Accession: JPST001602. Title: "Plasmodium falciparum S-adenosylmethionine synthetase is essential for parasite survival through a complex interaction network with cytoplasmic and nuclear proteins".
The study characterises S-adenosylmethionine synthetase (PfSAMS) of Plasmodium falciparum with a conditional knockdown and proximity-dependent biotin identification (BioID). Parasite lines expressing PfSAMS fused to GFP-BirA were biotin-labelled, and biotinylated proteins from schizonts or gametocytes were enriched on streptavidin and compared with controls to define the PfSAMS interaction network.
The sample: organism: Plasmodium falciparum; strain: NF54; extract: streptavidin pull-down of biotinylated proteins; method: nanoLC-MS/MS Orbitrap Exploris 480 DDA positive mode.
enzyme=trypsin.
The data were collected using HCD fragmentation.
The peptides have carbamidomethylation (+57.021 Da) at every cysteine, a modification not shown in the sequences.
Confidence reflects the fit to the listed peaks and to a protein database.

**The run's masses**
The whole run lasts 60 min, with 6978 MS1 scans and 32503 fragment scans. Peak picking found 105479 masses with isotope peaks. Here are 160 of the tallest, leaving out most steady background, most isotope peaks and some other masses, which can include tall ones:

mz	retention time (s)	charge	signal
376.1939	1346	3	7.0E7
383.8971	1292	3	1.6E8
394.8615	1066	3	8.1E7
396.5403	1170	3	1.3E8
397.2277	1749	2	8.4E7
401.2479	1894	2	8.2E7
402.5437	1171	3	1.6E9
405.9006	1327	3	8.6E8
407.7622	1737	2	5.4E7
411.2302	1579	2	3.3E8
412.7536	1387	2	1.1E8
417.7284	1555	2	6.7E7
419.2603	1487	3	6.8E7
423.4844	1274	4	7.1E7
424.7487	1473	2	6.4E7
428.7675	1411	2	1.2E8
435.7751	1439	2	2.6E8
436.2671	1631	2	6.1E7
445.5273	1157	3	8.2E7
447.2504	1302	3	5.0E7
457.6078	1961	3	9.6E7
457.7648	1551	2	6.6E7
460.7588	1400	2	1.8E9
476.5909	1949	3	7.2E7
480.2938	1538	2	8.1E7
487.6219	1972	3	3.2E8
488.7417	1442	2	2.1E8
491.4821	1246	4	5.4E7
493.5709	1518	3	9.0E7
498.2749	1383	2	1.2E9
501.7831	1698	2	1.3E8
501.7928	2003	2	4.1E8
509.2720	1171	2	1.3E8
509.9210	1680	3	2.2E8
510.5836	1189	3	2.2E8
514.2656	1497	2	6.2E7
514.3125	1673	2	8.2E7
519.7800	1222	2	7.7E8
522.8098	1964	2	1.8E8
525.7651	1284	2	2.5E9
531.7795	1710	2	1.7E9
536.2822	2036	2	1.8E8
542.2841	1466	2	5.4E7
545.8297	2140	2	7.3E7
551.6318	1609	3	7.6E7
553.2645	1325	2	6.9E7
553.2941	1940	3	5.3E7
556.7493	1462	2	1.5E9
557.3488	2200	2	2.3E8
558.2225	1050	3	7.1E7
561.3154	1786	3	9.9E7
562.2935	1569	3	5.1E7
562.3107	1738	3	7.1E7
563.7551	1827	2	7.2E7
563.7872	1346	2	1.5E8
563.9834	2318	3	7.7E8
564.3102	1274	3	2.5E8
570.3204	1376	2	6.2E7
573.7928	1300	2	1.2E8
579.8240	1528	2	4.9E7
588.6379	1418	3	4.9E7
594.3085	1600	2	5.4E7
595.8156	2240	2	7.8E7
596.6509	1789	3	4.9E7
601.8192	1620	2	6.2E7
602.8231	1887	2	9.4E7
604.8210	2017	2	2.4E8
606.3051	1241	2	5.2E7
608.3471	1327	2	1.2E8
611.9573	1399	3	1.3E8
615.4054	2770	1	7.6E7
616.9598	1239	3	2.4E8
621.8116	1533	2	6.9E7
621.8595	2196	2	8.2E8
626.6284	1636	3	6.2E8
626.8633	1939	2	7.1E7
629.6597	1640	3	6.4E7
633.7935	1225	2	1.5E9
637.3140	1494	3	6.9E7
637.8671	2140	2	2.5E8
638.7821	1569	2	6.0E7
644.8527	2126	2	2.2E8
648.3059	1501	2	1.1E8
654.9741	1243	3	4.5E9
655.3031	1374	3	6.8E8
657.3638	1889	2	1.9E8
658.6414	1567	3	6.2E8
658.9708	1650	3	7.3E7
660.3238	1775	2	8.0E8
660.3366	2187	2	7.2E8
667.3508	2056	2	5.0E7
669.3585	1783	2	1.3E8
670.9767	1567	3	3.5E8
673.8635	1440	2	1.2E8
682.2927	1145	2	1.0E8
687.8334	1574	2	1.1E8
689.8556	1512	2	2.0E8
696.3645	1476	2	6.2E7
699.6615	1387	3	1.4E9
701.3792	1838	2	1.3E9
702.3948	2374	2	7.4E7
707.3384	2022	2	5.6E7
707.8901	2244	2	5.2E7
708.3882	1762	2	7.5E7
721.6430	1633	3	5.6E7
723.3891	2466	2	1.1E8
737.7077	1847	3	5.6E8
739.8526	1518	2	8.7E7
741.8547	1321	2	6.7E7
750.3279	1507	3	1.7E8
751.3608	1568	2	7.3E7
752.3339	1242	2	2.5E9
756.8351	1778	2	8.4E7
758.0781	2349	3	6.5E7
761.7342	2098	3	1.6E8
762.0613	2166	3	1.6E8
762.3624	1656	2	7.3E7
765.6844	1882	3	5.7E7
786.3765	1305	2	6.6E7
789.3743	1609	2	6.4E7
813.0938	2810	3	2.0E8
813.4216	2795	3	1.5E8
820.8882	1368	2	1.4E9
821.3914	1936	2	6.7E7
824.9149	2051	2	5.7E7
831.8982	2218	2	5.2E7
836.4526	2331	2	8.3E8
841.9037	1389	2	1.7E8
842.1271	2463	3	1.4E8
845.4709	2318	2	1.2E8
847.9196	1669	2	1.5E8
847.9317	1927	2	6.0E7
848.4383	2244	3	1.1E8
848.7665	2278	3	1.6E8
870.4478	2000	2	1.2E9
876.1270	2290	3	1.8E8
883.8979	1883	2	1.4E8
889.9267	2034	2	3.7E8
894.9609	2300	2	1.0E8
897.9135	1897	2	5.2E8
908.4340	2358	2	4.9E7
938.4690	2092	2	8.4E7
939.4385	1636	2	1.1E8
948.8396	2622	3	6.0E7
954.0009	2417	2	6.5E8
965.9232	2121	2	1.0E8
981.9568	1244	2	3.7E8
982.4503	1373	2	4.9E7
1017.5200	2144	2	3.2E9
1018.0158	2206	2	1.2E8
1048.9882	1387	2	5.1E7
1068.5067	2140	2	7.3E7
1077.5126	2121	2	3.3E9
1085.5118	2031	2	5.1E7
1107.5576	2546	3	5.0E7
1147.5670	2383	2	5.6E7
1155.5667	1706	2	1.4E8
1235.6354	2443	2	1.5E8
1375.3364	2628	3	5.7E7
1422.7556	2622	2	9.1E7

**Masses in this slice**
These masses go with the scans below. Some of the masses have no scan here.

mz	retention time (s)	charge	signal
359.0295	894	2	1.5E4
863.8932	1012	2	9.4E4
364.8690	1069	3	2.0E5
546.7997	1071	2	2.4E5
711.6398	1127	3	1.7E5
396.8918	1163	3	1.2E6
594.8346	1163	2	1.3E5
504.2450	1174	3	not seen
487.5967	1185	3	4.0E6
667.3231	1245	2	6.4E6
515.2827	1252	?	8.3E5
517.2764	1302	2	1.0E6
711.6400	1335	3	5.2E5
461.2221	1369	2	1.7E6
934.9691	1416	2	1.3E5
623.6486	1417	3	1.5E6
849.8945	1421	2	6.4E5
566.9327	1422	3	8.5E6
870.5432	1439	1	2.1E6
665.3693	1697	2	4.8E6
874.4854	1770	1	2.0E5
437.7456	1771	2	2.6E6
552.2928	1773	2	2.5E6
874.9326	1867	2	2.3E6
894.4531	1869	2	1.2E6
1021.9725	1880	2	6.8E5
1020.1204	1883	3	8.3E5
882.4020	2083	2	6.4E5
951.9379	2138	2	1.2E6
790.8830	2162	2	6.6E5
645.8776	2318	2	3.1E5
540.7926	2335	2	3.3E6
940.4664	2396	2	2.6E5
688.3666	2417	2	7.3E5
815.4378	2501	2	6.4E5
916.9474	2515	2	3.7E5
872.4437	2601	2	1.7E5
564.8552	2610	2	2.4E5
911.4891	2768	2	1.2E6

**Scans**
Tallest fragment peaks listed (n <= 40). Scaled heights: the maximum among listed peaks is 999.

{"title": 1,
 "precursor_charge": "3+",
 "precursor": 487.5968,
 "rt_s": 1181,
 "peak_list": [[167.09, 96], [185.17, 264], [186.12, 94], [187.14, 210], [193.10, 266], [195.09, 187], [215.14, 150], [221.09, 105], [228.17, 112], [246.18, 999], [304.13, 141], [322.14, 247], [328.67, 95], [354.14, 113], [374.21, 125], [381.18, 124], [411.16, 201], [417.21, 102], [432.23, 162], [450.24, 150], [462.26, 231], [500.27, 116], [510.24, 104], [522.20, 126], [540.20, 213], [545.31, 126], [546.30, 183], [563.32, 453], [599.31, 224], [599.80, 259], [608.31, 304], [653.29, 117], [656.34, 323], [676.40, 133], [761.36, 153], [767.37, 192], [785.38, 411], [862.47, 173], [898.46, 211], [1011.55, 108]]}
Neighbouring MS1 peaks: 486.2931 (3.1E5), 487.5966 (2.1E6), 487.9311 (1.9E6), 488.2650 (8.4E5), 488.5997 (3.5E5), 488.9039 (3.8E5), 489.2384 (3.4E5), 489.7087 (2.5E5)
Peak labels: 246.18 -> y2 +VK, 462.26 -> y4 +TD, 599.31 -> y5 +H, 656.34 -> y6 +G, 328.67 -> y6^2, 785.38 -> y7 +E, 898.46 -> y8 +I, 1011.55 -> y9 +L, 186.12 -> b2 +KG, 450.24 -> b4 +YT, 563.32 -> b5 +L, 676.40 -> b6 +I, 862.47 -> b8 +EG, 500.27 -> b9^2 +H, 608.31 -> b11^2 +TD, 228.17 -> y2-H2O, 767.37 -> y7-H2O, 432.23 -> b4-H2O, 545.31 -> b5-H2O, 599.80 -> b11-NH3^2, 167.09 -> internal GH-CO, 187.14 -> internal TL-CO, 193.10 -> internal GY-CO, 195.09 -> internal GH, 215.14 -> internal TL, 221.09 -> internal GY, 304.13 -> internal GYT-H2O, 322.14 -> internal GYT, 354.14 -> internal HTD, 411.16 -> internal GHTD
Leading candidate: KGYTLIEGHTDVK (99%)

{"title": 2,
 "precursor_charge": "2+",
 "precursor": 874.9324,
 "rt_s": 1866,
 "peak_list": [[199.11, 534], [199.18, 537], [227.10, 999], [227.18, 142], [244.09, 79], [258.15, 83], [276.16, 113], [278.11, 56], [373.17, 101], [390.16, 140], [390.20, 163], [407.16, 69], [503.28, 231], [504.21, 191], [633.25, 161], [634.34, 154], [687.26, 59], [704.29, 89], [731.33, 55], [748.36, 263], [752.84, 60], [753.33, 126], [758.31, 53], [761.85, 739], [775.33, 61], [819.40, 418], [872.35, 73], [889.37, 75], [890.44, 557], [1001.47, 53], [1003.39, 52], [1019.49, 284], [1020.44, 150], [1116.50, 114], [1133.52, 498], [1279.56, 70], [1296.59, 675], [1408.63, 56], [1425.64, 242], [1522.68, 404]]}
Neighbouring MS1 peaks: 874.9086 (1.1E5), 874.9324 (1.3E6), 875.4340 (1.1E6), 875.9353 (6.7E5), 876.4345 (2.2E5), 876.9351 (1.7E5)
Peak labels: 276.16 -> y2 +EK, 390.20 -> y3 +N, 503.28 -> y4 +L, 748.36 -> y6 +NM, 819.40 -> y7 +A, 890.44 -> y8 +A, 1019.49 -> y9 +E, 1133.52 -> y10 +N, 1296.59 -> y11 +Y, 1425.64 -> y12 +E, 1522.68 -> y13 +P, 761.85 -> y13^2, 227.18 -> b2 +LI, 258.15 -> y2-H2O, 373.17 -> y3-NH3, 731.33 -> y6-NH3, 1001.47 -> y9-H2O, 1116.50 -> y10-NH3, 1279.56 -> y11-NH3, 752.84 -> y13-H2O^2, 753.33 -> y13-NH3^2, 199.18 -> a2, 199.11 -> internal PE-CO, 227.10 -> internal PE, 244.09 -> internal NE, 278.11 -> internal YN, 390.16 -> internal PEY, 407.16 -> internal EYN, 504.21 -> internal PEYN, 633.25 -> internal PEYNE, 704.29 -> internal PEYNEA
Leading candidate: LIPEYNEAANMLNEK (99%)

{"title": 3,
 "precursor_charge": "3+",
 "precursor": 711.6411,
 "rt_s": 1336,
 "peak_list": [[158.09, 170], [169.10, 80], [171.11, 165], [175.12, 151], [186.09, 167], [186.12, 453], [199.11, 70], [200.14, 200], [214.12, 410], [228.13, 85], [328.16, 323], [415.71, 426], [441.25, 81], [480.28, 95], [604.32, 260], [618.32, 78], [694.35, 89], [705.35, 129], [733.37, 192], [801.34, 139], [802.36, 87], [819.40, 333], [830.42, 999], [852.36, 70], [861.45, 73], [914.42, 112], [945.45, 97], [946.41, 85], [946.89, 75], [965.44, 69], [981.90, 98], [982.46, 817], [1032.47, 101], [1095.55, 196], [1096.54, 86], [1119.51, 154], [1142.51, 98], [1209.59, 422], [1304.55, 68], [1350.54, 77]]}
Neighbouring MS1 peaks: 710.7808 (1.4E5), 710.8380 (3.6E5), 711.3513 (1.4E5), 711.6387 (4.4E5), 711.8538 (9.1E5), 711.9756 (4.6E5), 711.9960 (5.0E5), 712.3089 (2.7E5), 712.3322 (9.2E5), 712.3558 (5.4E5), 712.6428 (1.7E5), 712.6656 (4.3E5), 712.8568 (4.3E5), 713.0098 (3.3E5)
Peak labels: 480.28 -> y4, 1350.54 -> y11, 852.36 -> y14^2 +SEH, 981.90 -> y17^2 +AST, 171.11 -> b2 +GI
Leading candidate: GIASTSEHSCFSCNN(+0.98)GYIK (40%); GIASTSEHSCFSCN(+0.98)NGYIK (5%); anything else (55%)
The doubt is over which residue is modified.

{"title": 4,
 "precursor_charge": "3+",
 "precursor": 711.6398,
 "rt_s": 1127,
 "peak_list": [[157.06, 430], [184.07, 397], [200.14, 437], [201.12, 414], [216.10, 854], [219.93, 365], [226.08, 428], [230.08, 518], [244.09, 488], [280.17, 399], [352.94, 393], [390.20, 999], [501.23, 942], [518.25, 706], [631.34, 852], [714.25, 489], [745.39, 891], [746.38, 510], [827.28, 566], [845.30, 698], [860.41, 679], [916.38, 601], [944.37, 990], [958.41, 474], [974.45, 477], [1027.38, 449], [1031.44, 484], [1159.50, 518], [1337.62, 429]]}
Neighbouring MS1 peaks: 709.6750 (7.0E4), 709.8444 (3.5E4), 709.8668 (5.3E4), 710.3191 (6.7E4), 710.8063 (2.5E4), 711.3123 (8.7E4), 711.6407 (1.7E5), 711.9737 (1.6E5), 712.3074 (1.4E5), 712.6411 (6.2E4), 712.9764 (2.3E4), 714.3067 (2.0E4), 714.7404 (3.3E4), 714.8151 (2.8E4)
Peak labels: no assignments
Leading candidate: none found

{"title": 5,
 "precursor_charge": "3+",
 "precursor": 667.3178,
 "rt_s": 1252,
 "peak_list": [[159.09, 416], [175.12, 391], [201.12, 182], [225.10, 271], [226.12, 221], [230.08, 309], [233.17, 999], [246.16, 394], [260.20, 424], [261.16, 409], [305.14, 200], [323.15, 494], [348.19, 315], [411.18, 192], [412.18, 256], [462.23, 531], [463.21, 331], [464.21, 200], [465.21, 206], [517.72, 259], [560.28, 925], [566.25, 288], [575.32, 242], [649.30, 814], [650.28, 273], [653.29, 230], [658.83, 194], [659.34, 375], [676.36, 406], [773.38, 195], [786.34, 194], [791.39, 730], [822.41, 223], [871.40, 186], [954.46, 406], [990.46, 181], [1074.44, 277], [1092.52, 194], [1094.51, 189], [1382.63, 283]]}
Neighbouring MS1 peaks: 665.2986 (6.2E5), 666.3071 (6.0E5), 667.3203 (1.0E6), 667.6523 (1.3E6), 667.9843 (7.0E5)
Peak labels: 348.19 -> y3 +SNK, 462.23 -> y4 +N, 575.32 -> y5 +I, 676.36 -> y6 +T, 791.39 -> y7 +D, 954.46 -> y8 +Y, 1382.63 -> y12, 261.16 -> b2 +LF, 659.34 -> y6-NH3, 773.38 -> y7-H2O, 233.17 -> a2
Leading candidate: LFNDKGENQYDTINSNK (99%)

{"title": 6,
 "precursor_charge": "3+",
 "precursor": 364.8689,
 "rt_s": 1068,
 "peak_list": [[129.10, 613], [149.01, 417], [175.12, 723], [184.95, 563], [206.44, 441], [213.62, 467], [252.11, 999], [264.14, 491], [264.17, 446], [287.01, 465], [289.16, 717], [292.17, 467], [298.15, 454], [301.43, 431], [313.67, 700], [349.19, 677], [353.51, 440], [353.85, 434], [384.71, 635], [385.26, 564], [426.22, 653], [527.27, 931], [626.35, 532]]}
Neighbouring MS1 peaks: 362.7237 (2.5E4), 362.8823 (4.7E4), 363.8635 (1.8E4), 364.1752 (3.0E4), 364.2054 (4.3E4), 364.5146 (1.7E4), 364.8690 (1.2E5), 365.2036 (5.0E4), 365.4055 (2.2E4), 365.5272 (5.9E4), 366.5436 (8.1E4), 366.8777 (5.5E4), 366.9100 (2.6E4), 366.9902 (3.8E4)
Peak labels: 175.12 -> y1 +R, 289.16 -> y2 +N, 426.22 -> y3 +H, 213.62 -> y3^2, 527.27 -> y4 +T, 264.14 -> y4^2, 626.35 -> y5 +V, 313.67 -> y5^2, 349.19 -> y6^2 +A, 384.71 -> y7^2 +A, 252.11 -> internal HN
Leading candidate: NPIAAVTHNR (99%)

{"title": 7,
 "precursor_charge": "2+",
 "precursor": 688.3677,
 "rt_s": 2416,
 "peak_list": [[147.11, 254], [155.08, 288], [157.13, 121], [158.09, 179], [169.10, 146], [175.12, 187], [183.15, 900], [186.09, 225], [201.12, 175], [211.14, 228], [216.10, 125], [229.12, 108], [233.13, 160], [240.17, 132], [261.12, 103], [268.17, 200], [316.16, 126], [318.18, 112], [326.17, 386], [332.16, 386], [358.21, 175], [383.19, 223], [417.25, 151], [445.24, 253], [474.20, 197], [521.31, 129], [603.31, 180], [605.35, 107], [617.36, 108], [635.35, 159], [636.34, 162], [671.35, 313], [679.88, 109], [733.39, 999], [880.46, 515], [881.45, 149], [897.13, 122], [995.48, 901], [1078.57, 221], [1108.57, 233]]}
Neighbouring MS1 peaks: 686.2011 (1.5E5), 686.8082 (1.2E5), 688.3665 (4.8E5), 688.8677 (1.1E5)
Peak labels: 147.11 -> y1 +K, 521.31 -> y4 +FNI, 636.34 -> y5 +D, 733.39 -> y6 +P, 880.46 -> y7 +F, 995.48 -> y8 +D, 1108.57 -> y9 +I, 603.31 -> y10^2 +P, 268.17 -> b3 +IGP, 240.17 -> a3, 326.17 -> internal PID, 383.19 -> internal GPID, 474.20 -> internal PDFN
Leading candidate: IGPIDFPDFNIK (99%)

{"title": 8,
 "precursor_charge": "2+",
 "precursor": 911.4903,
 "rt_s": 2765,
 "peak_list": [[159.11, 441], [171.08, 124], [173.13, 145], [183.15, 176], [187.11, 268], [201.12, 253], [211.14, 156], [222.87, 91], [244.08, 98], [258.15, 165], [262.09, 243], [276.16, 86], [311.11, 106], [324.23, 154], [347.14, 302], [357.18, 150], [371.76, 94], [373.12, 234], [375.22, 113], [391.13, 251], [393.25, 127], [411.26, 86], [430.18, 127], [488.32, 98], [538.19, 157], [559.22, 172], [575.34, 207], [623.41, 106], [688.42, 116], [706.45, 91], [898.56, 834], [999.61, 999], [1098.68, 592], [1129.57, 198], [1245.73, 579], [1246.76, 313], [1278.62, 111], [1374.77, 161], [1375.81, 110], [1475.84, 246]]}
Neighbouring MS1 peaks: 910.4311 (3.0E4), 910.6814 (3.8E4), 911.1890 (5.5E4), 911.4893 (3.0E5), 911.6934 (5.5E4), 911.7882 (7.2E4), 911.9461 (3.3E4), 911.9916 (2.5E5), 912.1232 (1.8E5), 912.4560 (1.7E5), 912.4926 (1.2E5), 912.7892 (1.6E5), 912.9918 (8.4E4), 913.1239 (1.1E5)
Peak labels: 276.16 -> y2 +EK, 375.22 -> y3 +V, 488.32 -> y4 +L, 575.34 -> y5 +S, 688.42 -> y6 +L, 898.56 -> y8 +PL, 999.61 -> y9 +T, 1098.68 -> y10 +V, 1245.73 -> y11 +F, 1374.77 -> y12 +E, 1475.84 -> y13 +T, 187.11 -> b2 +SV, 347.14 -> b3 +C, 258.15 -> y2-H2O, 430.18 -> b4-H2O, 559.22 -> b5-H2O, 159.11 -> a2, 173.13 -> internal VT-CO, 183.15 -> internal PL-CO, 201.12 -> internal VT, 211.14 -> internal PL, 244.08 -> internal CT-H2O, 262.09 -> internal CT, 324.23 -> internal PLL, 373.12 -> internal CTE-H2O, 391.13 -> internal CTE, 411.26 -> internal VTPL, 538.19 -> internal CTEF, 623.41 -> internal PLLSLV
Leading candidate: SVCTEFVTPLLSLVEK (99%)

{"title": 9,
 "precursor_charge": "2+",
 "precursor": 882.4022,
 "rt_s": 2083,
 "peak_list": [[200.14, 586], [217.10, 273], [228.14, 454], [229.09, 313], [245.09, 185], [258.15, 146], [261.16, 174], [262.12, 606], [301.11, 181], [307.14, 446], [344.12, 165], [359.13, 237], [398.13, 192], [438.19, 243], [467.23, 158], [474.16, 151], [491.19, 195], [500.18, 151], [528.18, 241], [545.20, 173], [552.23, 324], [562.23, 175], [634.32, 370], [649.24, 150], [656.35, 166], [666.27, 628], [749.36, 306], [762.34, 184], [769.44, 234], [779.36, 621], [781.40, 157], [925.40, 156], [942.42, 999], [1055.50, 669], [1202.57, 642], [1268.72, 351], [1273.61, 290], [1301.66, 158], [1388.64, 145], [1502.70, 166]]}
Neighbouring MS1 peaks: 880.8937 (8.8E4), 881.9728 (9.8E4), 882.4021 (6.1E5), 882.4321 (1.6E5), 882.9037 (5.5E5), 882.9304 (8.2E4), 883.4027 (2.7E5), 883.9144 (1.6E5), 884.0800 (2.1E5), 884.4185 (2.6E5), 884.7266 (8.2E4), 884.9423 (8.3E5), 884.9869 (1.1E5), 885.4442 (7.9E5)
Peak labels: 307.14 -> y2 +CK, 438.19 -> y3 +M, 552.23 -> y4 +N, 666.27 -> y5 +N, 779.36 -> y6 +L, 942.42 -> y7 +Y, 1055.50 -> y8 +L, 1202.57 -> y9 +F, 1273.61 -> y10 +A, 1388.64 -> y11 +D, 1502.70 -> y12 +N, 262.12 -> b2 +FN, 491.19 -> b4 +ND, 562.23 -> b5 +A, 649.24 -> y5-NH3, 762.34 -> y6-NH3, 925.40 -> y7-NH3, 245.09 -> b2-NH3, 359.13 -> b3-NH3, 474.16 -> b4-NH3, 545.20 -> b5-NH3, 200.14 -> internal LN-CO, 228.14 -> internal LN, 229.09 -> internal NN, 261.16 -> internal FL, 301.11 -> internal NDA, 344.12 -> internal NND
Leading candidate: FNNDAFLYLNNMCK (99%)

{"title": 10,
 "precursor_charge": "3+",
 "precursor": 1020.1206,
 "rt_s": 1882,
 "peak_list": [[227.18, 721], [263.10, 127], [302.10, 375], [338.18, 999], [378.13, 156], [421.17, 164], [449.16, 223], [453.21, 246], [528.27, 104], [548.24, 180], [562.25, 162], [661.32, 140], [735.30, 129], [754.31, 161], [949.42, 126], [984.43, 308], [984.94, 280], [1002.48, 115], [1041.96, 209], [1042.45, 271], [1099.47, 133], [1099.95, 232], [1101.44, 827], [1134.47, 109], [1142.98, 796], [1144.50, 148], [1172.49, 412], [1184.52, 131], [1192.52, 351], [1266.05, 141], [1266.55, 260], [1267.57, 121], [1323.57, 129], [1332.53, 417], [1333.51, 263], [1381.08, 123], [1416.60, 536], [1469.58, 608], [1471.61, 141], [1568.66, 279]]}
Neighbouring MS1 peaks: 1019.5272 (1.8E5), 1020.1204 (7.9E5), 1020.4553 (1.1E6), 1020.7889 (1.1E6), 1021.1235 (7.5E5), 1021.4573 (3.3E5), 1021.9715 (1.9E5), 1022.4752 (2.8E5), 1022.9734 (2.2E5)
Peak labels: 338.18 -> y2 +YR, 453.21 -> y3 +D, 754.31 -> y6 +GED, 1101.44 -> y9 +PSY, 1172.49 -> y10 +A, 1332.53 -> y11 +C, 1469.58 -> y12 +H, 735.30 -> y12^2, 1568.66 -> y13 +V, 984.43 -> y18^2, 1041.96 -> y19^2 +D, 1099.47 -> y20^2 +D, 1142.98 -> y21^2 +S, 1192.52 -> y22^2 +V, 1266.05 -> y23^2 +F, 1323.57 -> y24^2 +D, 1381.08 -> y25^2 +D, 1416.60 -> y26^2 +A, 227.18 -> b2 +II, 528.27 -> b5 +ADD, 1134.47 -> y21-NH3^2, 263.10 -> internal DF, 302.10 -> internal ADD, 378.13 -> internal DDF, 1266.55 -> y23^2+i
Leading candidate: IIADDFVSDDAGTGIVHCAPSYGEDDYR (99%)

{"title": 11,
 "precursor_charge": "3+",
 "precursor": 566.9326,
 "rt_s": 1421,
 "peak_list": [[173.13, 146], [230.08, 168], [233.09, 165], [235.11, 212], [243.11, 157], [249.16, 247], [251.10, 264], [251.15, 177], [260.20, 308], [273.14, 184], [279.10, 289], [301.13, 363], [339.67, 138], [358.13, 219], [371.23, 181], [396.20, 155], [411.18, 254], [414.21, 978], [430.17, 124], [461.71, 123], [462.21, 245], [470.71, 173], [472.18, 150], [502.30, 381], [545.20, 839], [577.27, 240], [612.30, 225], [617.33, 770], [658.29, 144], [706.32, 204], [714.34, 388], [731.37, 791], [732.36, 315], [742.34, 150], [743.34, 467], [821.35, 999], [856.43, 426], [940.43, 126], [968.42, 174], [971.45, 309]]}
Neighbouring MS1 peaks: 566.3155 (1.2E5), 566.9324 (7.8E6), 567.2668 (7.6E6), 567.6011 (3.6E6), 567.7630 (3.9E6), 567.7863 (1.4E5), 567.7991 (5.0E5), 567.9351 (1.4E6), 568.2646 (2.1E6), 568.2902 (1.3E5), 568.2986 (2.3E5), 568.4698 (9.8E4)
Peak labels: 260.20 -> y2 +IK, 502.30 -> y4 +NQ, 617.33 -> y5 +D, 731.37 -> y6 +N, 414.21 -> b3 +YIH, 577.27 -> b4 +Y, 706.32 -> b5 +E, 821.35 -> b6 +D, 411.18 -> b6^2, 968.42 -> b7 +F, 371.23 -> y3-NH3, 714.34 -> y6-NH3, 396.20 -> b3-H2O, 249.16 -> a2, 940.43 -> a7, 230.08 -> internal ND, 243.11 -> internal NQ, 251.15 -> internal IH, 273.14 -> internal HY-CO, 301.13 -> internal HY, 358.13 -> internal DNQ, 430.17 -> internal HYE, 472.18 -> internal NDNQ, 545.20 -> internal HYED
Leading candidate: YIHYEDFNDNQIK (98%)
Further peaks fit a co-eluting peptide: YDIMNTSYK [z=2] - 279.10 -> b2, 612.30 -> y5, 743.34 -> y6, 856.43 -> y7, 971.45 -> y8

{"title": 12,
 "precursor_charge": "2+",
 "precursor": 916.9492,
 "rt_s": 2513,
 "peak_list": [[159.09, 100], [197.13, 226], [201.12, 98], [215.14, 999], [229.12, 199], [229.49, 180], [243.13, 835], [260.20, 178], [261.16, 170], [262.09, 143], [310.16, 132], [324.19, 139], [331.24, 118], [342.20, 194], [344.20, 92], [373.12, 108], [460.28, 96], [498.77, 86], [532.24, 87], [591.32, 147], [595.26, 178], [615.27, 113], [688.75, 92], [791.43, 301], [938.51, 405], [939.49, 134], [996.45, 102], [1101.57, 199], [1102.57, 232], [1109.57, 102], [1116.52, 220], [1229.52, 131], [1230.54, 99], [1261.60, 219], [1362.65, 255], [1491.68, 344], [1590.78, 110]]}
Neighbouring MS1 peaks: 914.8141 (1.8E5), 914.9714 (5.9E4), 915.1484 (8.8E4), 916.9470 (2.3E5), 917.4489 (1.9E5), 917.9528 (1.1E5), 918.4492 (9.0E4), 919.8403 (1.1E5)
Peak labels: 260.20 -> y2 +IK, 331.24 -> y3 +A, 460.28 -> y4 +E, 591.32 -> y5 +M, 791.43 -> y7 +SL, 938.51 -> y8 +F, 1101.57 -> y9 +Y, 1261.60 -> y10 +C, 1362.65 -> y11 +T, 1491.68 -> y12 +E, 1590.78 -> y13 +V, 243.13 -> b2 +EL, 342.20 -> b3 +V, 324.19 -> b3-H2O, 215.14 -> a2, 201.12 -> internal SL, 229.12 -> internal VE, 262.09 -> internal TC, 1102.57 -> y9+i
Leading candidate: ELVETCYFSLMEAIK (99%)

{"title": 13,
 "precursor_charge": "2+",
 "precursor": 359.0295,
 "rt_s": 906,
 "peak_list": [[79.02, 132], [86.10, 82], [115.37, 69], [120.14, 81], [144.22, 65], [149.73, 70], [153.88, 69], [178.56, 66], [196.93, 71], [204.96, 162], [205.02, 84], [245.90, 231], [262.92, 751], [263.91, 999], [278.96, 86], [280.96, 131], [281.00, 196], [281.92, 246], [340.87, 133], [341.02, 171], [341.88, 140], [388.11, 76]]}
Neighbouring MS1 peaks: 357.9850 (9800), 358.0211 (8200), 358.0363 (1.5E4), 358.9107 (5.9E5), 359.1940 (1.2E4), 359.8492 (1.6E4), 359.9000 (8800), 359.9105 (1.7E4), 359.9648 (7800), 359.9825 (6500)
Peak labels: no assignments
Leading candidate: none found

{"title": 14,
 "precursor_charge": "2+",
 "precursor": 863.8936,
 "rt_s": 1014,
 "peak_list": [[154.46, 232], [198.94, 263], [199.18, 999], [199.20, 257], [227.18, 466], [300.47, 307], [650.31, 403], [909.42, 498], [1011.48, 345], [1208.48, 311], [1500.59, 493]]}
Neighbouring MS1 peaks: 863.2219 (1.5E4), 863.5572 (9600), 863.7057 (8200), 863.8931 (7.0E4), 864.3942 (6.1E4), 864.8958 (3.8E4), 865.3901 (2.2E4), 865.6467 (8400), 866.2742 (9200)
Peak labels: 650.31 -> y6, 909.42 -> y8 +CV, 1500.59 -> y13, 227.18 -> b2 +II, 199.18 -> a2
Leading candidate: IICDNTTCVNNTSSK (60%); anything else (40%)

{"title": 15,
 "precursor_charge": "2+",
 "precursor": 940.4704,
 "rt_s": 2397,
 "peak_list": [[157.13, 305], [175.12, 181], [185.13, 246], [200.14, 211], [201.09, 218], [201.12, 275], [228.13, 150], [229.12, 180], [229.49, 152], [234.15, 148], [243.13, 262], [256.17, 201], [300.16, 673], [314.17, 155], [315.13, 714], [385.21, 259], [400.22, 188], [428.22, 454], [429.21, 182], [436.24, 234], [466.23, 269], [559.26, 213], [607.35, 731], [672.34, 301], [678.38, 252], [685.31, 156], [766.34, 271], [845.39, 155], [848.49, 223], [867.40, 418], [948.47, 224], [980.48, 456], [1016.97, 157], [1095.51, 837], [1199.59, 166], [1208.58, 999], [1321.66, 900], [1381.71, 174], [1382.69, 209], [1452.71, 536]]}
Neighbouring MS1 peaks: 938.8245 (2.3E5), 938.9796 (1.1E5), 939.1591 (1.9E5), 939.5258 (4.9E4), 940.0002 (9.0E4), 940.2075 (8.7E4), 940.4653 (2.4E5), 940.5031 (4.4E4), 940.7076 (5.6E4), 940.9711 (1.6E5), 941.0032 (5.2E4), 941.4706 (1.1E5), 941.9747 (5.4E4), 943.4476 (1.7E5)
Peak labels: 175.12 -> y1 +R, 436.24 -> y3 +FN, 766.34 -> y6 +TND, 867.40 -> y7 +T, 980.48 -> y8 +L, 1095.51 -> y9 +D, 1208.58 -> y10 +L, 1321.66 -> y11 +I, 1452.71 -> y12 +M, 201.09 -> b2 +AE, 315.13 -> b3 +N, 428.22 -> b4 +L, 559.26 -> b5 +M, 672.34 -> b6 +I, 400.22 -> a4, 200.14 -> internal NL-CO, 201.12 -> internal LD-CO, 228.13 -> internal NL, 229.12 -> internal LD
Leading candidate: AENLMILDLTTNDFNR (99%)

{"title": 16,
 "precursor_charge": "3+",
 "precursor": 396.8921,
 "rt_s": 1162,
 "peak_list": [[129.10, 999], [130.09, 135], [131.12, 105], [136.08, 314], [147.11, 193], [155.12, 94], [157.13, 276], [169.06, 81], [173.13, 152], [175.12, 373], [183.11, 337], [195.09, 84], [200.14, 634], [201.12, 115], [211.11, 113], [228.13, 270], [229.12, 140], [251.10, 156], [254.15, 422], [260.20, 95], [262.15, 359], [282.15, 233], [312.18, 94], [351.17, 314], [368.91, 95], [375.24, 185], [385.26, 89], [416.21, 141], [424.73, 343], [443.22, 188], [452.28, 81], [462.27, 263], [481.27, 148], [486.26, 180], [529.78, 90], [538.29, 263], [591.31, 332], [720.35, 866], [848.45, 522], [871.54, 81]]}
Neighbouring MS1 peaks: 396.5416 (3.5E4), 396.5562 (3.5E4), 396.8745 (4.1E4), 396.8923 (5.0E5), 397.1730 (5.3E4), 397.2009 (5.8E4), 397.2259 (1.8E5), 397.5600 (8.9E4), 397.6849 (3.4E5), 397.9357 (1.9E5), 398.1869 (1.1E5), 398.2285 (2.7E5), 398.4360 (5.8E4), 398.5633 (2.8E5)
Peak labels: 175.12 -> y1 +R, 262.15 -> y2 +S, 375.24 -> y3 +I, 462.27 -> y4 +S, 591.31 -> y5 +E, 720.35 -> y6 +E, 848.45 -> y7 +K, 424.73 -> y7^2, 481.27 -> y8^2 +I, 538.29 -> y9^2 +N, 228.13 -> b2 +LN, 416.21 -> y7-NH3^2, 529.78 -> y9-NH3^2, 211.11 -> b2-NH3, 452.28 -> b4-NH3, 200.14 -> a2, 173.13 -> internal SI-CO, 183.11 -> internal SI-H2O, 201.12 -> internal SI
Leading candidate: LNIKEESISR (99%)

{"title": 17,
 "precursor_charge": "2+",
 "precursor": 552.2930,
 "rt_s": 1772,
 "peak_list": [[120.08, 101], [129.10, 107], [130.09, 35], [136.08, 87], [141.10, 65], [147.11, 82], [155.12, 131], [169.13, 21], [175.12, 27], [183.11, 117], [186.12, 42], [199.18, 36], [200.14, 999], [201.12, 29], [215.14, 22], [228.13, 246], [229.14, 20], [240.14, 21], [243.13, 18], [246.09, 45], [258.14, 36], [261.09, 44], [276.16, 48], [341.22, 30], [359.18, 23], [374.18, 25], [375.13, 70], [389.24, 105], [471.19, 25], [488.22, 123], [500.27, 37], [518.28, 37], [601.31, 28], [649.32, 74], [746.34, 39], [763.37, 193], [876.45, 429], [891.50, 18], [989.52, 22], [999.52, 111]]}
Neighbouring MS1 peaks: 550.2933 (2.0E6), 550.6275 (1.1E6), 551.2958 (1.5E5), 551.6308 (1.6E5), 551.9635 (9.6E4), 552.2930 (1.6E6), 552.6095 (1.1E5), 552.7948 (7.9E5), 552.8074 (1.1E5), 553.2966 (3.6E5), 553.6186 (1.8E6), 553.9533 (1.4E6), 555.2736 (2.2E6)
Peak labels: 147.11 -> y1 +K, 276.16 -> y2 +E, 389.24 -> y3 +I, 518.28 -> y4 +E, 649.32 -> y5 +M, 763.37 -> y6 +N, 876.45 -> y7 +L, 228.13 -> b2 +NI, 341.22 -> b3 +L, 129.10 -> y1-H2O, 130.09 -> y1-NH3, 258.14 -> y2-H2O, 500.27 -> y4-H2O, 746.34 -> y6-NH3, 200.14 -> a2, 215.14 -> internal EI-CO, 243.13 -> internal EI, 246.09 -> internal NM, 261.09 -> internal ME, 359.18 -> internal LNM, 374.18 -> internal MEI, 375.13 -> internal NME, 488.22 -> internal LNME
Leading candidate: NILNMEIEK (99%)

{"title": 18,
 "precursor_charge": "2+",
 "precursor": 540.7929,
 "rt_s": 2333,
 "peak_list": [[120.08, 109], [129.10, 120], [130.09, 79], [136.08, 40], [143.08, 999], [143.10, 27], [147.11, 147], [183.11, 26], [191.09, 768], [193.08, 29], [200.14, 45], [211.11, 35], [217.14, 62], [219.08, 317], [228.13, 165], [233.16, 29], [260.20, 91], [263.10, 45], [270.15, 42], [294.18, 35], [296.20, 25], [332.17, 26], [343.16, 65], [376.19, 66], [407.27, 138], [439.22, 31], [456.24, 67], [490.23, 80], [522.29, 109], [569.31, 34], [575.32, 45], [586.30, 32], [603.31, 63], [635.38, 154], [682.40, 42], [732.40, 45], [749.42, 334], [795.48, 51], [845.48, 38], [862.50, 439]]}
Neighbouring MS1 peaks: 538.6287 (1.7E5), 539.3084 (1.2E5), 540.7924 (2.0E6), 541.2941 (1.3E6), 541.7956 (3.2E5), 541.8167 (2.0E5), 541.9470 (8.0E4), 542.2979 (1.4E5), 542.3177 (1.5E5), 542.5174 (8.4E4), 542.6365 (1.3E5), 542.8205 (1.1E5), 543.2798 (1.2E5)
Peak labels: 147.11 -> y1 +K, 260.20 -> y2 +L, 407.27 -> y3 +F, 522.29 -> y4 +D, 635.38 -> y5 +L, 749.42 -> y6 +N, 862.50 -> y7 +L, 219.08 -> b2 +SM, 332.17 -> b3 +L, 129.10 -> y1-H2O, 130.09 -> y1-NH3, 732.40 -> y6-NH3, 845.48 -> y7-NH3, 191.09 -> a2, 200.14 -> internal LN-CO, 228.13 -> internal LN, 263.10 -> internal DF, 343.16 -> internal NLD, 376.19 -> internal LDF, 456.24 -> internal LNLD, 490.23 -> internal NLDF, 120.08 -> imm F
Leading candidate: SMLNLDFLK (99%)

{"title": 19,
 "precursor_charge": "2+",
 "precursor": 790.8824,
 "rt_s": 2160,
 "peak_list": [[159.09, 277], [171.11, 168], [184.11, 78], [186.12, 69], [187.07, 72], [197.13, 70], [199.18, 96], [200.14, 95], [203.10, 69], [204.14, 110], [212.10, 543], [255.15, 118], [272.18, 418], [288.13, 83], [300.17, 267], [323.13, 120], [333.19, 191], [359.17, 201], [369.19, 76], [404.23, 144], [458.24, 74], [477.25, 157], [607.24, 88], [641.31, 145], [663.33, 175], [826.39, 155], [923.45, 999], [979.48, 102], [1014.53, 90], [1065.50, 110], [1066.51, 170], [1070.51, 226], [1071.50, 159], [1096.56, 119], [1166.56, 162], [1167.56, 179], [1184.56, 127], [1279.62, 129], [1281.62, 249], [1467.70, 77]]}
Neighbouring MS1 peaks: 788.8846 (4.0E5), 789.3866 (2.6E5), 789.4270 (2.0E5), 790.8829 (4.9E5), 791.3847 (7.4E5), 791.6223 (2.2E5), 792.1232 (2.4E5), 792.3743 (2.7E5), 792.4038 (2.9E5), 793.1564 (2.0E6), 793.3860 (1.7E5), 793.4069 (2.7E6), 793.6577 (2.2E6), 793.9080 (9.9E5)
Peak labels: 204.14 -> y2 +GK, 477.25 -> y4 +CL, 663.33 -> y5 +W, 826.39 -> y6 +Y, 923.45 -> y7 +P, 1070.51 -> y8 +F, 1184.56 -> y9 +N, 1281.62 -> y10 +P, 641.31 -> y10^2, 171.11 -> b2 +LG, 186.12 -> y2-H2O, 184.11 -> internal PN-CO, 187.07 -> internal GE, 212.10 -> internal PN, 359.17 -> internal PNF, 607.24 -> internal PYWC, 159.09 -> imm W
Leading candidate: LGEPNFPYWCLGK (99%)

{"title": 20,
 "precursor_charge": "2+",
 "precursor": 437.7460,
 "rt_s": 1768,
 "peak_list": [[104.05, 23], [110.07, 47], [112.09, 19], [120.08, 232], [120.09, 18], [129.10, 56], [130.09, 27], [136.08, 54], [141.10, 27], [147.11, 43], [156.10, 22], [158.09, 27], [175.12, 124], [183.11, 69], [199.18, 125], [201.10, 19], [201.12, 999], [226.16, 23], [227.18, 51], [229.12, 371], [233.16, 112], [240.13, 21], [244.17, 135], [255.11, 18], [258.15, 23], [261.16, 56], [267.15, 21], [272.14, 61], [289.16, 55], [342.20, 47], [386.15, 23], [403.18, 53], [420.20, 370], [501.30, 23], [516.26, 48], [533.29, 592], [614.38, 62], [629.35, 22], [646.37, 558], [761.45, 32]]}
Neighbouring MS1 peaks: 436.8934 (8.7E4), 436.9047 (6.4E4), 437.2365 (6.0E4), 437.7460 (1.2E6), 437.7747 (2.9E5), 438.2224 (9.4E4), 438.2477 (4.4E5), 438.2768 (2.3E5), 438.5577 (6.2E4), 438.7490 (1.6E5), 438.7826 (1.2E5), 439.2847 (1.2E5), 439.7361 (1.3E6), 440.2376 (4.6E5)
Peak labels: 175.12 -> y1 +R, 289.16 -> y2 +N, 420.20 -> y3 +M, 533.29 -> y4 +L, 267.15 -> y4^2, 646.37 -> y5 +L, 229.12 -> b2 +DL, 342.20 -> b3 +L, 158.09 -> y1-NH3, 272.14 -> y2-NH3, 403.18 -> y3-NH3, 516.26 -> y4-NH3, 201.12 -> a2, 199.18 -> internal LL-CO, 227.18 -> internal LL, 104.05 -> imm M, 112.09 -> imm R-NH3
Leading candidate: DLLLMNR (99%)

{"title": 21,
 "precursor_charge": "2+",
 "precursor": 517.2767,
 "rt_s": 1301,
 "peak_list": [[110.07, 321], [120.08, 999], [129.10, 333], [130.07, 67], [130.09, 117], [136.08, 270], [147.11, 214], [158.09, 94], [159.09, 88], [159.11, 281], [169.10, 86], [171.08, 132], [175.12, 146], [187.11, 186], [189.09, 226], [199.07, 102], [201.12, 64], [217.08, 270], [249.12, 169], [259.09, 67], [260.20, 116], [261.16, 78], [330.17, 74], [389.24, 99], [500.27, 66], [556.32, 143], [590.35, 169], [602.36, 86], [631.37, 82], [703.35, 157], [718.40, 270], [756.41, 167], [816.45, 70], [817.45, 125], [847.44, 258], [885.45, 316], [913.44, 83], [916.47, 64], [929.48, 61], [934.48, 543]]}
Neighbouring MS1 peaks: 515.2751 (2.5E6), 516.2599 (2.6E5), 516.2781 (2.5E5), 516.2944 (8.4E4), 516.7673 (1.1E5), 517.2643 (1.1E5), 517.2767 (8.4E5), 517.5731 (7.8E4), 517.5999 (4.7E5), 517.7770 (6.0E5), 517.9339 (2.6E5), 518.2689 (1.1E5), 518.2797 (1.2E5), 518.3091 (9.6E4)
Peak labels: 147.11 -> y1 +K, 260.20 -> y2 +L, 389.24 -> y3 +E, 631.37 -> y5 +IE, 718.40 -> y6 +S, 847.44 -> y7 +E, 934.48 -> y8 +S, 187.11 -> b2 +VS, 129.10 -> y1-H2O, 130.09 -> y1-NH3, 500.27 -> y4-H2O, 916.47 -> y8-H2O, 169.10 -> b2-H2O, 159.11 -> a2, 330.17 -> internal ESI
Leading candidate: VSESIEELK (99%)

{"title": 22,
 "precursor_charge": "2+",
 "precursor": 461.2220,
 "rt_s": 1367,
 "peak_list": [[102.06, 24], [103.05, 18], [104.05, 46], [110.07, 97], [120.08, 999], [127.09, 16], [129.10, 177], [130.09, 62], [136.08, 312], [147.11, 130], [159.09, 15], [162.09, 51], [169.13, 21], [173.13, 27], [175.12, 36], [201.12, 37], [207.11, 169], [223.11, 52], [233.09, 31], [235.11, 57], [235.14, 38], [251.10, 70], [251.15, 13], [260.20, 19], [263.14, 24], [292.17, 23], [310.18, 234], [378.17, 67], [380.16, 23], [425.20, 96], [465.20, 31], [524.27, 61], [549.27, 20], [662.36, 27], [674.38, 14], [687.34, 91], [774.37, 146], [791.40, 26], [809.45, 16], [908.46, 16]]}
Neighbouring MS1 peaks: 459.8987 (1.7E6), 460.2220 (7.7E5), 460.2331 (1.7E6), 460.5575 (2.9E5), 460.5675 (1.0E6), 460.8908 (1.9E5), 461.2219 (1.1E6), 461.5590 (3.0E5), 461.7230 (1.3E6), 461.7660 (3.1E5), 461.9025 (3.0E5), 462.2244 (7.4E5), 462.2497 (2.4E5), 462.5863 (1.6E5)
Peak labels: 147.11 -> y1 +K, 310.18 -> y2 +Y, 425.20 -> y3 +D, 524.27 -> y4 +V, 687.34 -> y5 +Y, 774.37 -> y6 +S, 235.11 -> b2 +FS, 129.10 -> y1-H2O, 130.09 -> y1-NH3, 292.17 -> y2-H2O, 380.16 -> b3-H2O, 207.11 -> a2, 223.11 -> internal SY-CO, 233.09 -> internal SY-H2O, 235.14 -> internal YV-CO, 251.10 -> internal SY, 263.14 -> internal YV, 378.17 -> internal YVD, 465.20 -> internal SYVD, 120.08 -> imm F, 136.08 -> imm Y
Leading candidate: FSYVDYK (99%)

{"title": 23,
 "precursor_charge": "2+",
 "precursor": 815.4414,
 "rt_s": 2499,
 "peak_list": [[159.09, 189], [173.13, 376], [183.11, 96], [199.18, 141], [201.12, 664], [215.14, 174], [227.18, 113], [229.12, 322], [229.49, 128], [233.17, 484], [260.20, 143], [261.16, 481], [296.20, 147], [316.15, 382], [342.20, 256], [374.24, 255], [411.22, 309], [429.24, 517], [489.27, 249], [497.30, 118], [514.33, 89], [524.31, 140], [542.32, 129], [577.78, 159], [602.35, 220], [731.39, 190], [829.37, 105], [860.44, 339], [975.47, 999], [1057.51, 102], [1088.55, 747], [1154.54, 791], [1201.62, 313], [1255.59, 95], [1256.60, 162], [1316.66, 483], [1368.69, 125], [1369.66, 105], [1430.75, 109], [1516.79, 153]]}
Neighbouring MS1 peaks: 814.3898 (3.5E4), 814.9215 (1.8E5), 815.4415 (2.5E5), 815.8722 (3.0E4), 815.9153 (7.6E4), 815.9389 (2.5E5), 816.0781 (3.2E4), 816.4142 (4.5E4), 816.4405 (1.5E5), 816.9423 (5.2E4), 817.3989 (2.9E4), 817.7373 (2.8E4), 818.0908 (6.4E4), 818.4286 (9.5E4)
Peak labels: 260.20 -> y2 +LK, 374.24 -> y3 +N, 489.27 -> y4 +D, 602.35 -> y5 +L, 731.39 -> y6 +E, 860.44 -> y7 +E, 975.47 -> y8 +D, 1088.55 -> y9 +L, 1316.66 -> y11 +DL, 1516.79 -> y13 +SI, 201.12 -> b2 +LS, 429.24 -> b4 +ID, 542.32 -> b5 +L, 183.11 -> b2-H2O, 296.20 -> b3-H2O, 411.22 -> b4-H2O, 524.31 -> b5-H2O, 173.13 -> a2, 514.33 -> a5, 199.18 -> internal LL-CO, 227.18 -> internal LL, 229.12 -> internal ID, 316.15 -> internal SID, 342.20 -> internal IDL
Leading candidate: LSIDLLDEELDNLK (90%)

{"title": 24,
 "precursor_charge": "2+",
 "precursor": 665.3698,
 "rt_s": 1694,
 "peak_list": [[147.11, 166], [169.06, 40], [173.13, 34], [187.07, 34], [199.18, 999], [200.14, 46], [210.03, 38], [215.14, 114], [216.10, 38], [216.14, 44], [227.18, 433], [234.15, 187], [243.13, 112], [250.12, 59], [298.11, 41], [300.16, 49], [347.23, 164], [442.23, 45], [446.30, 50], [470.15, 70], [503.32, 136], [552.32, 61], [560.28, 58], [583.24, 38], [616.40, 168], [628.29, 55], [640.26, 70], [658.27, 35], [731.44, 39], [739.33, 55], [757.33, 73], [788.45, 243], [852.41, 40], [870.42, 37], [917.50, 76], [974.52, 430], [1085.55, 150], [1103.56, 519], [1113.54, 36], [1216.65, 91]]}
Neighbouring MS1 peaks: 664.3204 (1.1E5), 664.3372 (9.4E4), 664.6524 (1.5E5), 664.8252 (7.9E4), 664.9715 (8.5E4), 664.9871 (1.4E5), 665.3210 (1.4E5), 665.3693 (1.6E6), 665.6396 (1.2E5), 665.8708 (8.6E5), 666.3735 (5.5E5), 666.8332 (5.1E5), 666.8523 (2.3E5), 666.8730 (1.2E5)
Peak labels: 147.11 -> y1 +K, 234.15 -> y2 +S, 347.23 -> y3 +I, 446.30 -> y4 +V, 503.32 -> y5 +G, 616.40 -> y6 +L, 731.44 -> y7 +D, 788.45 -> y8 +G, 917.50 -> y9 +E, 974.52 -> y10 +G, 1103.56 -> y11 +E, 1216.65 -> y12 +L, 227.18 -> b2 +IL, 216.14 -> y2-H2O, 1085.55 -> y11-H2O, 199.18 -> a2, 169.06 -> internal EG-H2O, 187.07 -> internal EG, 215.14 -> internal LE-CO, 243.13 -> internal LE, 300.16 -> internal LEG
Leading candidate: ILEGEGDLGVISK (99%)

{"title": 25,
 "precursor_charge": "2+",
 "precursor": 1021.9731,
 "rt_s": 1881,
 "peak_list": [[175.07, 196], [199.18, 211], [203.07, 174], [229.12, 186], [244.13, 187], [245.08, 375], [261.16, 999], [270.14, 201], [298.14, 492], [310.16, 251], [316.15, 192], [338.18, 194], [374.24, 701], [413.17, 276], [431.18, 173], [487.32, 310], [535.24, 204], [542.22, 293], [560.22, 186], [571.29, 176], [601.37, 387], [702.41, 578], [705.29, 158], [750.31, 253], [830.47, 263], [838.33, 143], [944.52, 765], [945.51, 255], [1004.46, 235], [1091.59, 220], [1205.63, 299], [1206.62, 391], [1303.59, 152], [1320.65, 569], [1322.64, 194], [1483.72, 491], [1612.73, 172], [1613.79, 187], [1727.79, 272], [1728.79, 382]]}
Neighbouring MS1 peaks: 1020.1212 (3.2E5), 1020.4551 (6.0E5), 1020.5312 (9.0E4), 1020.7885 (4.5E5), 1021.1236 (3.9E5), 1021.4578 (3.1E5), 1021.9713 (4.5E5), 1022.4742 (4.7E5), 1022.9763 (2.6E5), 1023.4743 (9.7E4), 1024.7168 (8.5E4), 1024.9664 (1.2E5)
Peak labels: 261.16 -> y2 +NK, 374.24 -> y3 +L, 487.32 -> y4 +L, 601.37 -> y5 +N, 702.41 -> y6 +T, 830.47 -> y7 +Q, 944.52 -> y8 +N, 1091.59 -> y9 +F, 1205.63 -> y10 +N, 1320.65 -> y11 +D, 1483.72 -> y12 +Y, 1612.73 -> y13 +E, 1727.79 -> y14 +D, 203.07 -> b2 +N(+0.98)S, 316.15 -> b3 +I, 431.18 -> b4 +D, 560.22 -> b5 +E, 244.13 -> y2-NH3, 298.14 -> b3-H2O, 413.17 -> b4-H2O, 542.22 -> b5-H2O, 175.07 -> a2, 229.12 -> internal ID, 245.08 -> internal DE, 1728.79 -> y14+i
Leading candidate: N(+0.98)SIDEYDNFNQTNLLNK (99%)

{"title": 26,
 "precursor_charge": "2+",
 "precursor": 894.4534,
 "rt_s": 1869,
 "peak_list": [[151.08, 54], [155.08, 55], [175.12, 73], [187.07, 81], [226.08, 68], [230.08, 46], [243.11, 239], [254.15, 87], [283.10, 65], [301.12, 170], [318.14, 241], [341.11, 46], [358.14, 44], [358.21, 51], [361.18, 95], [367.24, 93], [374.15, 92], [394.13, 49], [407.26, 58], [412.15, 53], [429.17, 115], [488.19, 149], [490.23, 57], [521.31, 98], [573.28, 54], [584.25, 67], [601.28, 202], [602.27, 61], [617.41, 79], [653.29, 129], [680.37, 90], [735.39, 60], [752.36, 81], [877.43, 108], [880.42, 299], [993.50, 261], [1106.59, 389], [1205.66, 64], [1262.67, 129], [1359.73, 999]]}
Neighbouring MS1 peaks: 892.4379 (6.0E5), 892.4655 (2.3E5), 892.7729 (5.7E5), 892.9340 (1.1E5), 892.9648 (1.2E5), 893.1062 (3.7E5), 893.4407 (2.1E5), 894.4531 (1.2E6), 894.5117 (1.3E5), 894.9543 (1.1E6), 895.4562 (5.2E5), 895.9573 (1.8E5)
Peak labels: 175.12 -> y1 +R, 361.18 -> y3 +GE, 490.23 -> y4 +E, 653.29 -> y5 +Y, 752.36 -> y6 +V, 880.42 -> y7 +Q, 993.50 -> y8 +I, 1106.59 -> y9 +L, 1205.66 -> y10 +V, 1262.67 -> y11 +G, 1359.73 -> y12 +P, 680.37 -> y12^2, 187.07 -> b2 +AD, 301.12 -> b3 +N, 429.17 -> b4 +Q, 735.39 -> y13-H2O^2, 283.10 -> b3-H2O, 412.15 -> b4-NH3, 155.08 -> internal PG, 230.08 -> internal DN, 243.11 -> internal NQ, 254.15 -> internal PGV, 358.14 -> internal DNQ, 367.24 -> internal PGVL
Leading candidate: ADNQPGVLIQVYEGER (99%)

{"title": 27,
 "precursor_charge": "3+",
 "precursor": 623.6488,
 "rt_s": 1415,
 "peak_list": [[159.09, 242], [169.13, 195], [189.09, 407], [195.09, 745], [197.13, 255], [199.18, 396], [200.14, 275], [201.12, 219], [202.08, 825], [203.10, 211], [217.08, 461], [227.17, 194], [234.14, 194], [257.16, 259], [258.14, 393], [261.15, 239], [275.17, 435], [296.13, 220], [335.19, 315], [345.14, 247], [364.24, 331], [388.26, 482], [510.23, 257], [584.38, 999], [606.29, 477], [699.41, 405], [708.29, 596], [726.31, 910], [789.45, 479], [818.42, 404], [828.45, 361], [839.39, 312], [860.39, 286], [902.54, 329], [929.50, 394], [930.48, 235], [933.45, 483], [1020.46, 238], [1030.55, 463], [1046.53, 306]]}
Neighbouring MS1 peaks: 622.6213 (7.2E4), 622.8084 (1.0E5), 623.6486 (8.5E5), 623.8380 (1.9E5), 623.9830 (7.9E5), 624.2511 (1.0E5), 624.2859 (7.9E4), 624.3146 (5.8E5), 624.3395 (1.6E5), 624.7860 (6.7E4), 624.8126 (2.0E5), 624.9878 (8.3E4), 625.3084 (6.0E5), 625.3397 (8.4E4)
Peak labels: 275.17 -> y2 +QK, 388.26 -> y3 +I, 584.38 -> y5 +PV, 699.41 -> y6 +D, 828.45 -> y7 +E, 929.50 -> y8 +T, 1030.55 -> y9 +T, 195.09 -> b2 +GH, 296.13 -> b3 +T, 510.23 -> b5 +VD, 726.31 -> b7 +SE, 839.39 -> b8 +L, 257.16 -> y2-H2O, 258.14 -> y2-NH3, 708.29 -> b7-H2O, 169.13 -> internal PV-CO, 189.09 -> internal SE-CO, 197.13 -> internal PV, 201.12 -> internal TV, 203.10 -> internal TT, 217.08 -> internal SE
Leading candidate: GHTVDSELTTEDPVIQK (99%)

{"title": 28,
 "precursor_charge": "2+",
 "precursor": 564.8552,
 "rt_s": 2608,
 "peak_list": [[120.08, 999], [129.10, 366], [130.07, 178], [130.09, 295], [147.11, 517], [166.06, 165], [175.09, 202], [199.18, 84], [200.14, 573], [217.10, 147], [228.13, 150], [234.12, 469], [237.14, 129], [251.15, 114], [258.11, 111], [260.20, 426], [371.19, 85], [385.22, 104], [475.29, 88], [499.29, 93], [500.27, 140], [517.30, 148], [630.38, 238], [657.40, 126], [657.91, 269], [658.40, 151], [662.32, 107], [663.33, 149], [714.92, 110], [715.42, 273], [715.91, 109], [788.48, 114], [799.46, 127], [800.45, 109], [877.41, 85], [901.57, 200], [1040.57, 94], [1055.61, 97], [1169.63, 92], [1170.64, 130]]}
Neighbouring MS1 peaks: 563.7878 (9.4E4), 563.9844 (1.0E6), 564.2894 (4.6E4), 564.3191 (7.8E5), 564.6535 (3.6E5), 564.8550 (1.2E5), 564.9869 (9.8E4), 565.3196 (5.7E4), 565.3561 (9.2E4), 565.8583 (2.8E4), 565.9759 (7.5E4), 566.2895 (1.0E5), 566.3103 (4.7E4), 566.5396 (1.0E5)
Peak labels: 147.11 -> y1 +K, 475.29 -> y4 +LNT, 788.48 -> y7 +SLL, 901.57 -> y8 +L, 228.13 -> b2 +NI, 129.10 -> y1-H2O, 130.09 -> y1-NH3, 200.14 -> a2
Leading candidate: NILSLLLNTK (75%); anything else (25%)

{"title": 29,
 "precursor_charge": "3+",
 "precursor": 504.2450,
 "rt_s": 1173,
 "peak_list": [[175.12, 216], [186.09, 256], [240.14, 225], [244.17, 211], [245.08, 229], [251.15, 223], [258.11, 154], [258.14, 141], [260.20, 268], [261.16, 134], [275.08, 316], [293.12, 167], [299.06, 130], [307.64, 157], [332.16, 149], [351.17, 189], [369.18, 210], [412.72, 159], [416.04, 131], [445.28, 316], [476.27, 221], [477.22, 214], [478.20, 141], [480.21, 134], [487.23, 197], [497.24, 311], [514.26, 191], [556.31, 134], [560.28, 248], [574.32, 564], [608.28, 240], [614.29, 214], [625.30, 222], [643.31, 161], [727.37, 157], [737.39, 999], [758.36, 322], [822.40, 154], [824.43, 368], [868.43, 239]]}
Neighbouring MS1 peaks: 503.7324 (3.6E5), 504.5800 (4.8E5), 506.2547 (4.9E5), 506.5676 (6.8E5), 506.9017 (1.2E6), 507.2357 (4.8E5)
Peak labels: 260.20 -> y2 +LK, 445.28 -> y4 +NA, 574.32 -> y5 +E, 737.39 -> y6 +Y, 868.43 -> y7 +M, 258.14 -> b2 +EK, 643.31 -> b5 +EQQ, 556.31 -> y5-H2O, 240.14 -> b2-H2O, 369.18 -> b3-H2O, 497.24 -> b4-H2O, 625.30 -> b5-H2O, 186.09 -> internal NA, 258.11 -> internal EQ, 293.12 -> internal YE, 478.20 -> internal YENA, 514.26 -> internal KEQQ
Leading candidate: EKEQQMYENALK (99%)
Further peaks fit a co-eluting peptide: TKDELTPLHCAAR [z=3] - 175.12 -> y1, 477.22 -> y4, 614.29 -> y5, 727.37 -> y6, 824.43 -> y7

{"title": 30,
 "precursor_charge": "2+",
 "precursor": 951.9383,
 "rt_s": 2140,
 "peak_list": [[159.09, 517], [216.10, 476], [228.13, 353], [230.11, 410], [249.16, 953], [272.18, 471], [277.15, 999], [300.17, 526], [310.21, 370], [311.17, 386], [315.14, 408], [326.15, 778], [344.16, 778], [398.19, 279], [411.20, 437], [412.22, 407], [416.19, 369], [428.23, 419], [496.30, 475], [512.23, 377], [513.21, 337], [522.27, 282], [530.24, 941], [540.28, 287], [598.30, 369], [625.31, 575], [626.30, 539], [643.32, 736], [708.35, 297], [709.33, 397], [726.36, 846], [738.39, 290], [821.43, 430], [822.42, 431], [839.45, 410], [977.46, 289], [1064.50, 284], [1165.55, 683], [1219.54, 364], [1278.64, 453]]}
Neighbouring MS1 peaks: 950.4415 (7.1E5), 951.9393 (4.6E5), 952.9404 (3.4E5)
Peak labels: 1219.54 -> y10, 277.15 -> b2 +IY, 249.16 -> a2
Leading candidate: IYLYMSGYNDMEYIK (60%); anything else (40%)

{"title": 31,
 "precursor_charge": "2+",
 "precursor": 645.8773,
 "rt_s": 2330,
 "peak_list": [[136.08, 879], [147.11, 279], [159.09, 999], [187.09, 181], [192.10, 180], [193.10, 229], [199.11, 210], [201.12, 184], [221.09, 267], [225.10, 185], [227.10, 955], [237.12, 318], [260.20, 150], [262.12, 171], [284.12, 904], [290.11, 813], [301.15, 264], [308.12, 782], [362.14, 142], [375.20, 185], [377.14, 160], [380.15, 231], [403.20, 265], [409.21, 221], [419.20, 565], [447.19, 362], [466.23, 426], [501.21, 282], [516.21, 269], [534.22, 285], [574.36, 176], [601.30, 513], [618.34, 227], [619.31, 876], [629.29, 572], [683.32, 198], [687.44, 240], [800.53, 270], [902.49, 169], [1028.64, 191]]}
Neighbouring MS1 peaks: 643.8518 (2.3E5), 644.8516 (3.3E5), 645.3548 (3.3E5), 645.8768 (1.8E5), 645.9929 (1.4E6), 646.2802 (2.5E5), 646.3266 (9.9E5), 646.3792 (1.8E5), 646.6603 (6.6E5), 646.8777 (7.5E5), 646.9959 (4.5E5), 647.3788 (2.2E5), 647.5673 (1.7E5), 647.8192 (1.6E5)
Peak labels: 147.11 -> y1 +K, 260.20 -> y2 +L, 574.36 -> y5 +SNL, 301.15 -> b3 +DKG, 227.10 -> b2-NH3, 284.12 -> b3-NH3
Leading candidate: DKGKTVSSNLLK picked at isotope +1 (55%); anything else (45%)

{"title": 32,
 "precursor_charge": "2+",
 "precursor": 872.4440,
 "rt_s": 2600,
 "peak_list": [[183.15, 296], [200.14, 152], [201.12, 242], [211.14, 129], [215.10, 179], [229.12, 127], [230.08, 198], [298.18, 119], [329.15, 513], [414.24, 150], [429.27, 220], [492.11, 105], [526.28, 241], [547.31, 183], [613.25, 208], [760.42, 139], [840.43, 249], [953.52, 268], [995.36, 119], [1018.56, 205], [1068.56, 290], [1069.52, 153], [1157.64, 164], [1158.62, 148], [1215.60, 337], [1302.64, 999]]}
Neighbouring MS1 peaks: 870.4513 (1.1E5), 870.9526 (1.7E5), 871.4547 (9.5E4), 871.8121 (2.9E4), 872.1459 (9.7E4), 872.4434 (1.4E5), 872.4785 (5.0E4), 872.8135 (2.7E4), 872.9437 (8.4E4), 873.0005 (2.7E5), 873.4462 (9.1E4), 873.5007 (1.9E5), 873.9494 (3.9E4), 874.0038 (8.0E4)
Peak labels: 526.28 -> y4, 840.43 -> y7 +NSI, 953.52 -> y8 +L, 1068.56 -> y9 +D, 1215.60 -> y10 +F, 1302.64 -> y11 +S, 215.10 -> b2 +VD, 329.15 -> b3 +N, 201.12 -> internal IS, 229.12 -> internal DL, 230.08 -> internal DN
Leading candidate: VDNISFDLNSIGFFR (99%)

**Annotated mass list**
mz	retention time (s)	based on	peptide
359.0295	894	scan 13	unknown
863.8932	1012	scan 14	IICDNTTCVNNTSSK (uncertain)
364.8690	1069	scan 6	NPIAAVTHNR
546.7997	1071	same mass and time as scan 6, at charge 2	NPIAAVTHNR
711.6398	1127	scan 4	unknown
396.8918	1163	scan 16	LNIKEESISR
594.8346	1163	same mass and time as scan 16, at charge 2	LNIKEESISR
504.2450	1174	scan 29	EKEQQMYENALK
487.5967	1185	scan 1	KGYTLIEGHTDVK
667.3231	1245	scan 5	LFNDKGENQYDTINSNK
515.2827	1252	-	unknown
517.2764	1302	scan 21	VSESIEELK
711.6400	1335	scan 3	GIASTSEHSCFSCNN(+0.98)GYIK (only a guess)
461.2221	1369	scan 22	FSYVDYK
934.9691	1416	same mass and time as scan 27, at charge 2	GHTVDSELTTEDPVIQK
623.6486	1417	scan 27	GHTVDSELTTEDPVIQK
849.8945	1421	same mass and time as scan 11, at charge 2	YIHYEDFNDNQIK
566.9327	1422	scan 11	YIHYEDFNDNQIK
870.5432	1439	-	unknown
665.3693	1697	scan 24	ILEGEGDLGVISK
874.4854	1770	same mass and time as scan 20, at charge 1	DLLLMNR
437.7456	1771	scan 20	DLLLMNR
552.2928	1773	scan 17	NILNMEIEK
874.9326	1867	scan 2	LIPEYNEAANMLNEK
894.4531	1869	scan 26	ADNQPGVLIQVYEGER
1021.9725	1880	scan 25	N(+0.98)SIDEYDNFNQTNLLNK
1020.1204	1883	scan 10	IIADDFVSDDAGTGIVHCAPSYGEDDYR
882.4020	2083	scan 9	FNNDAFLYLNNMCK
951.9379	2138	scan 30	IYLYMSGYNDMEYIK (uncertain)
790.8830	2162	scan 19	LGEPNFPYWCLGK
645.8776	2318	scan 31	DKGKTVSSNLLK picked at isotope +1 (uncertain)
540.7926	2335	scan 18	SMLNLDFLK
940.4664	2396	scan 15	AENLMILDLTTNDFNR
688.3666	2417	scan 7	IGPIDFPDFNIK
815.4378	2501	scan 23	LSIDLLDEELDNLK
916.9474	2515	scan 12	ELVETCYFSLMEAIK
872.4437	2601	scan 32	VDNISFDLNSIGFFR
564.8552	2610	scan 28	NILSLLLNTK (uncertain)
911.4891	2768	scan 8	SVCTEFVTPLLSLVEK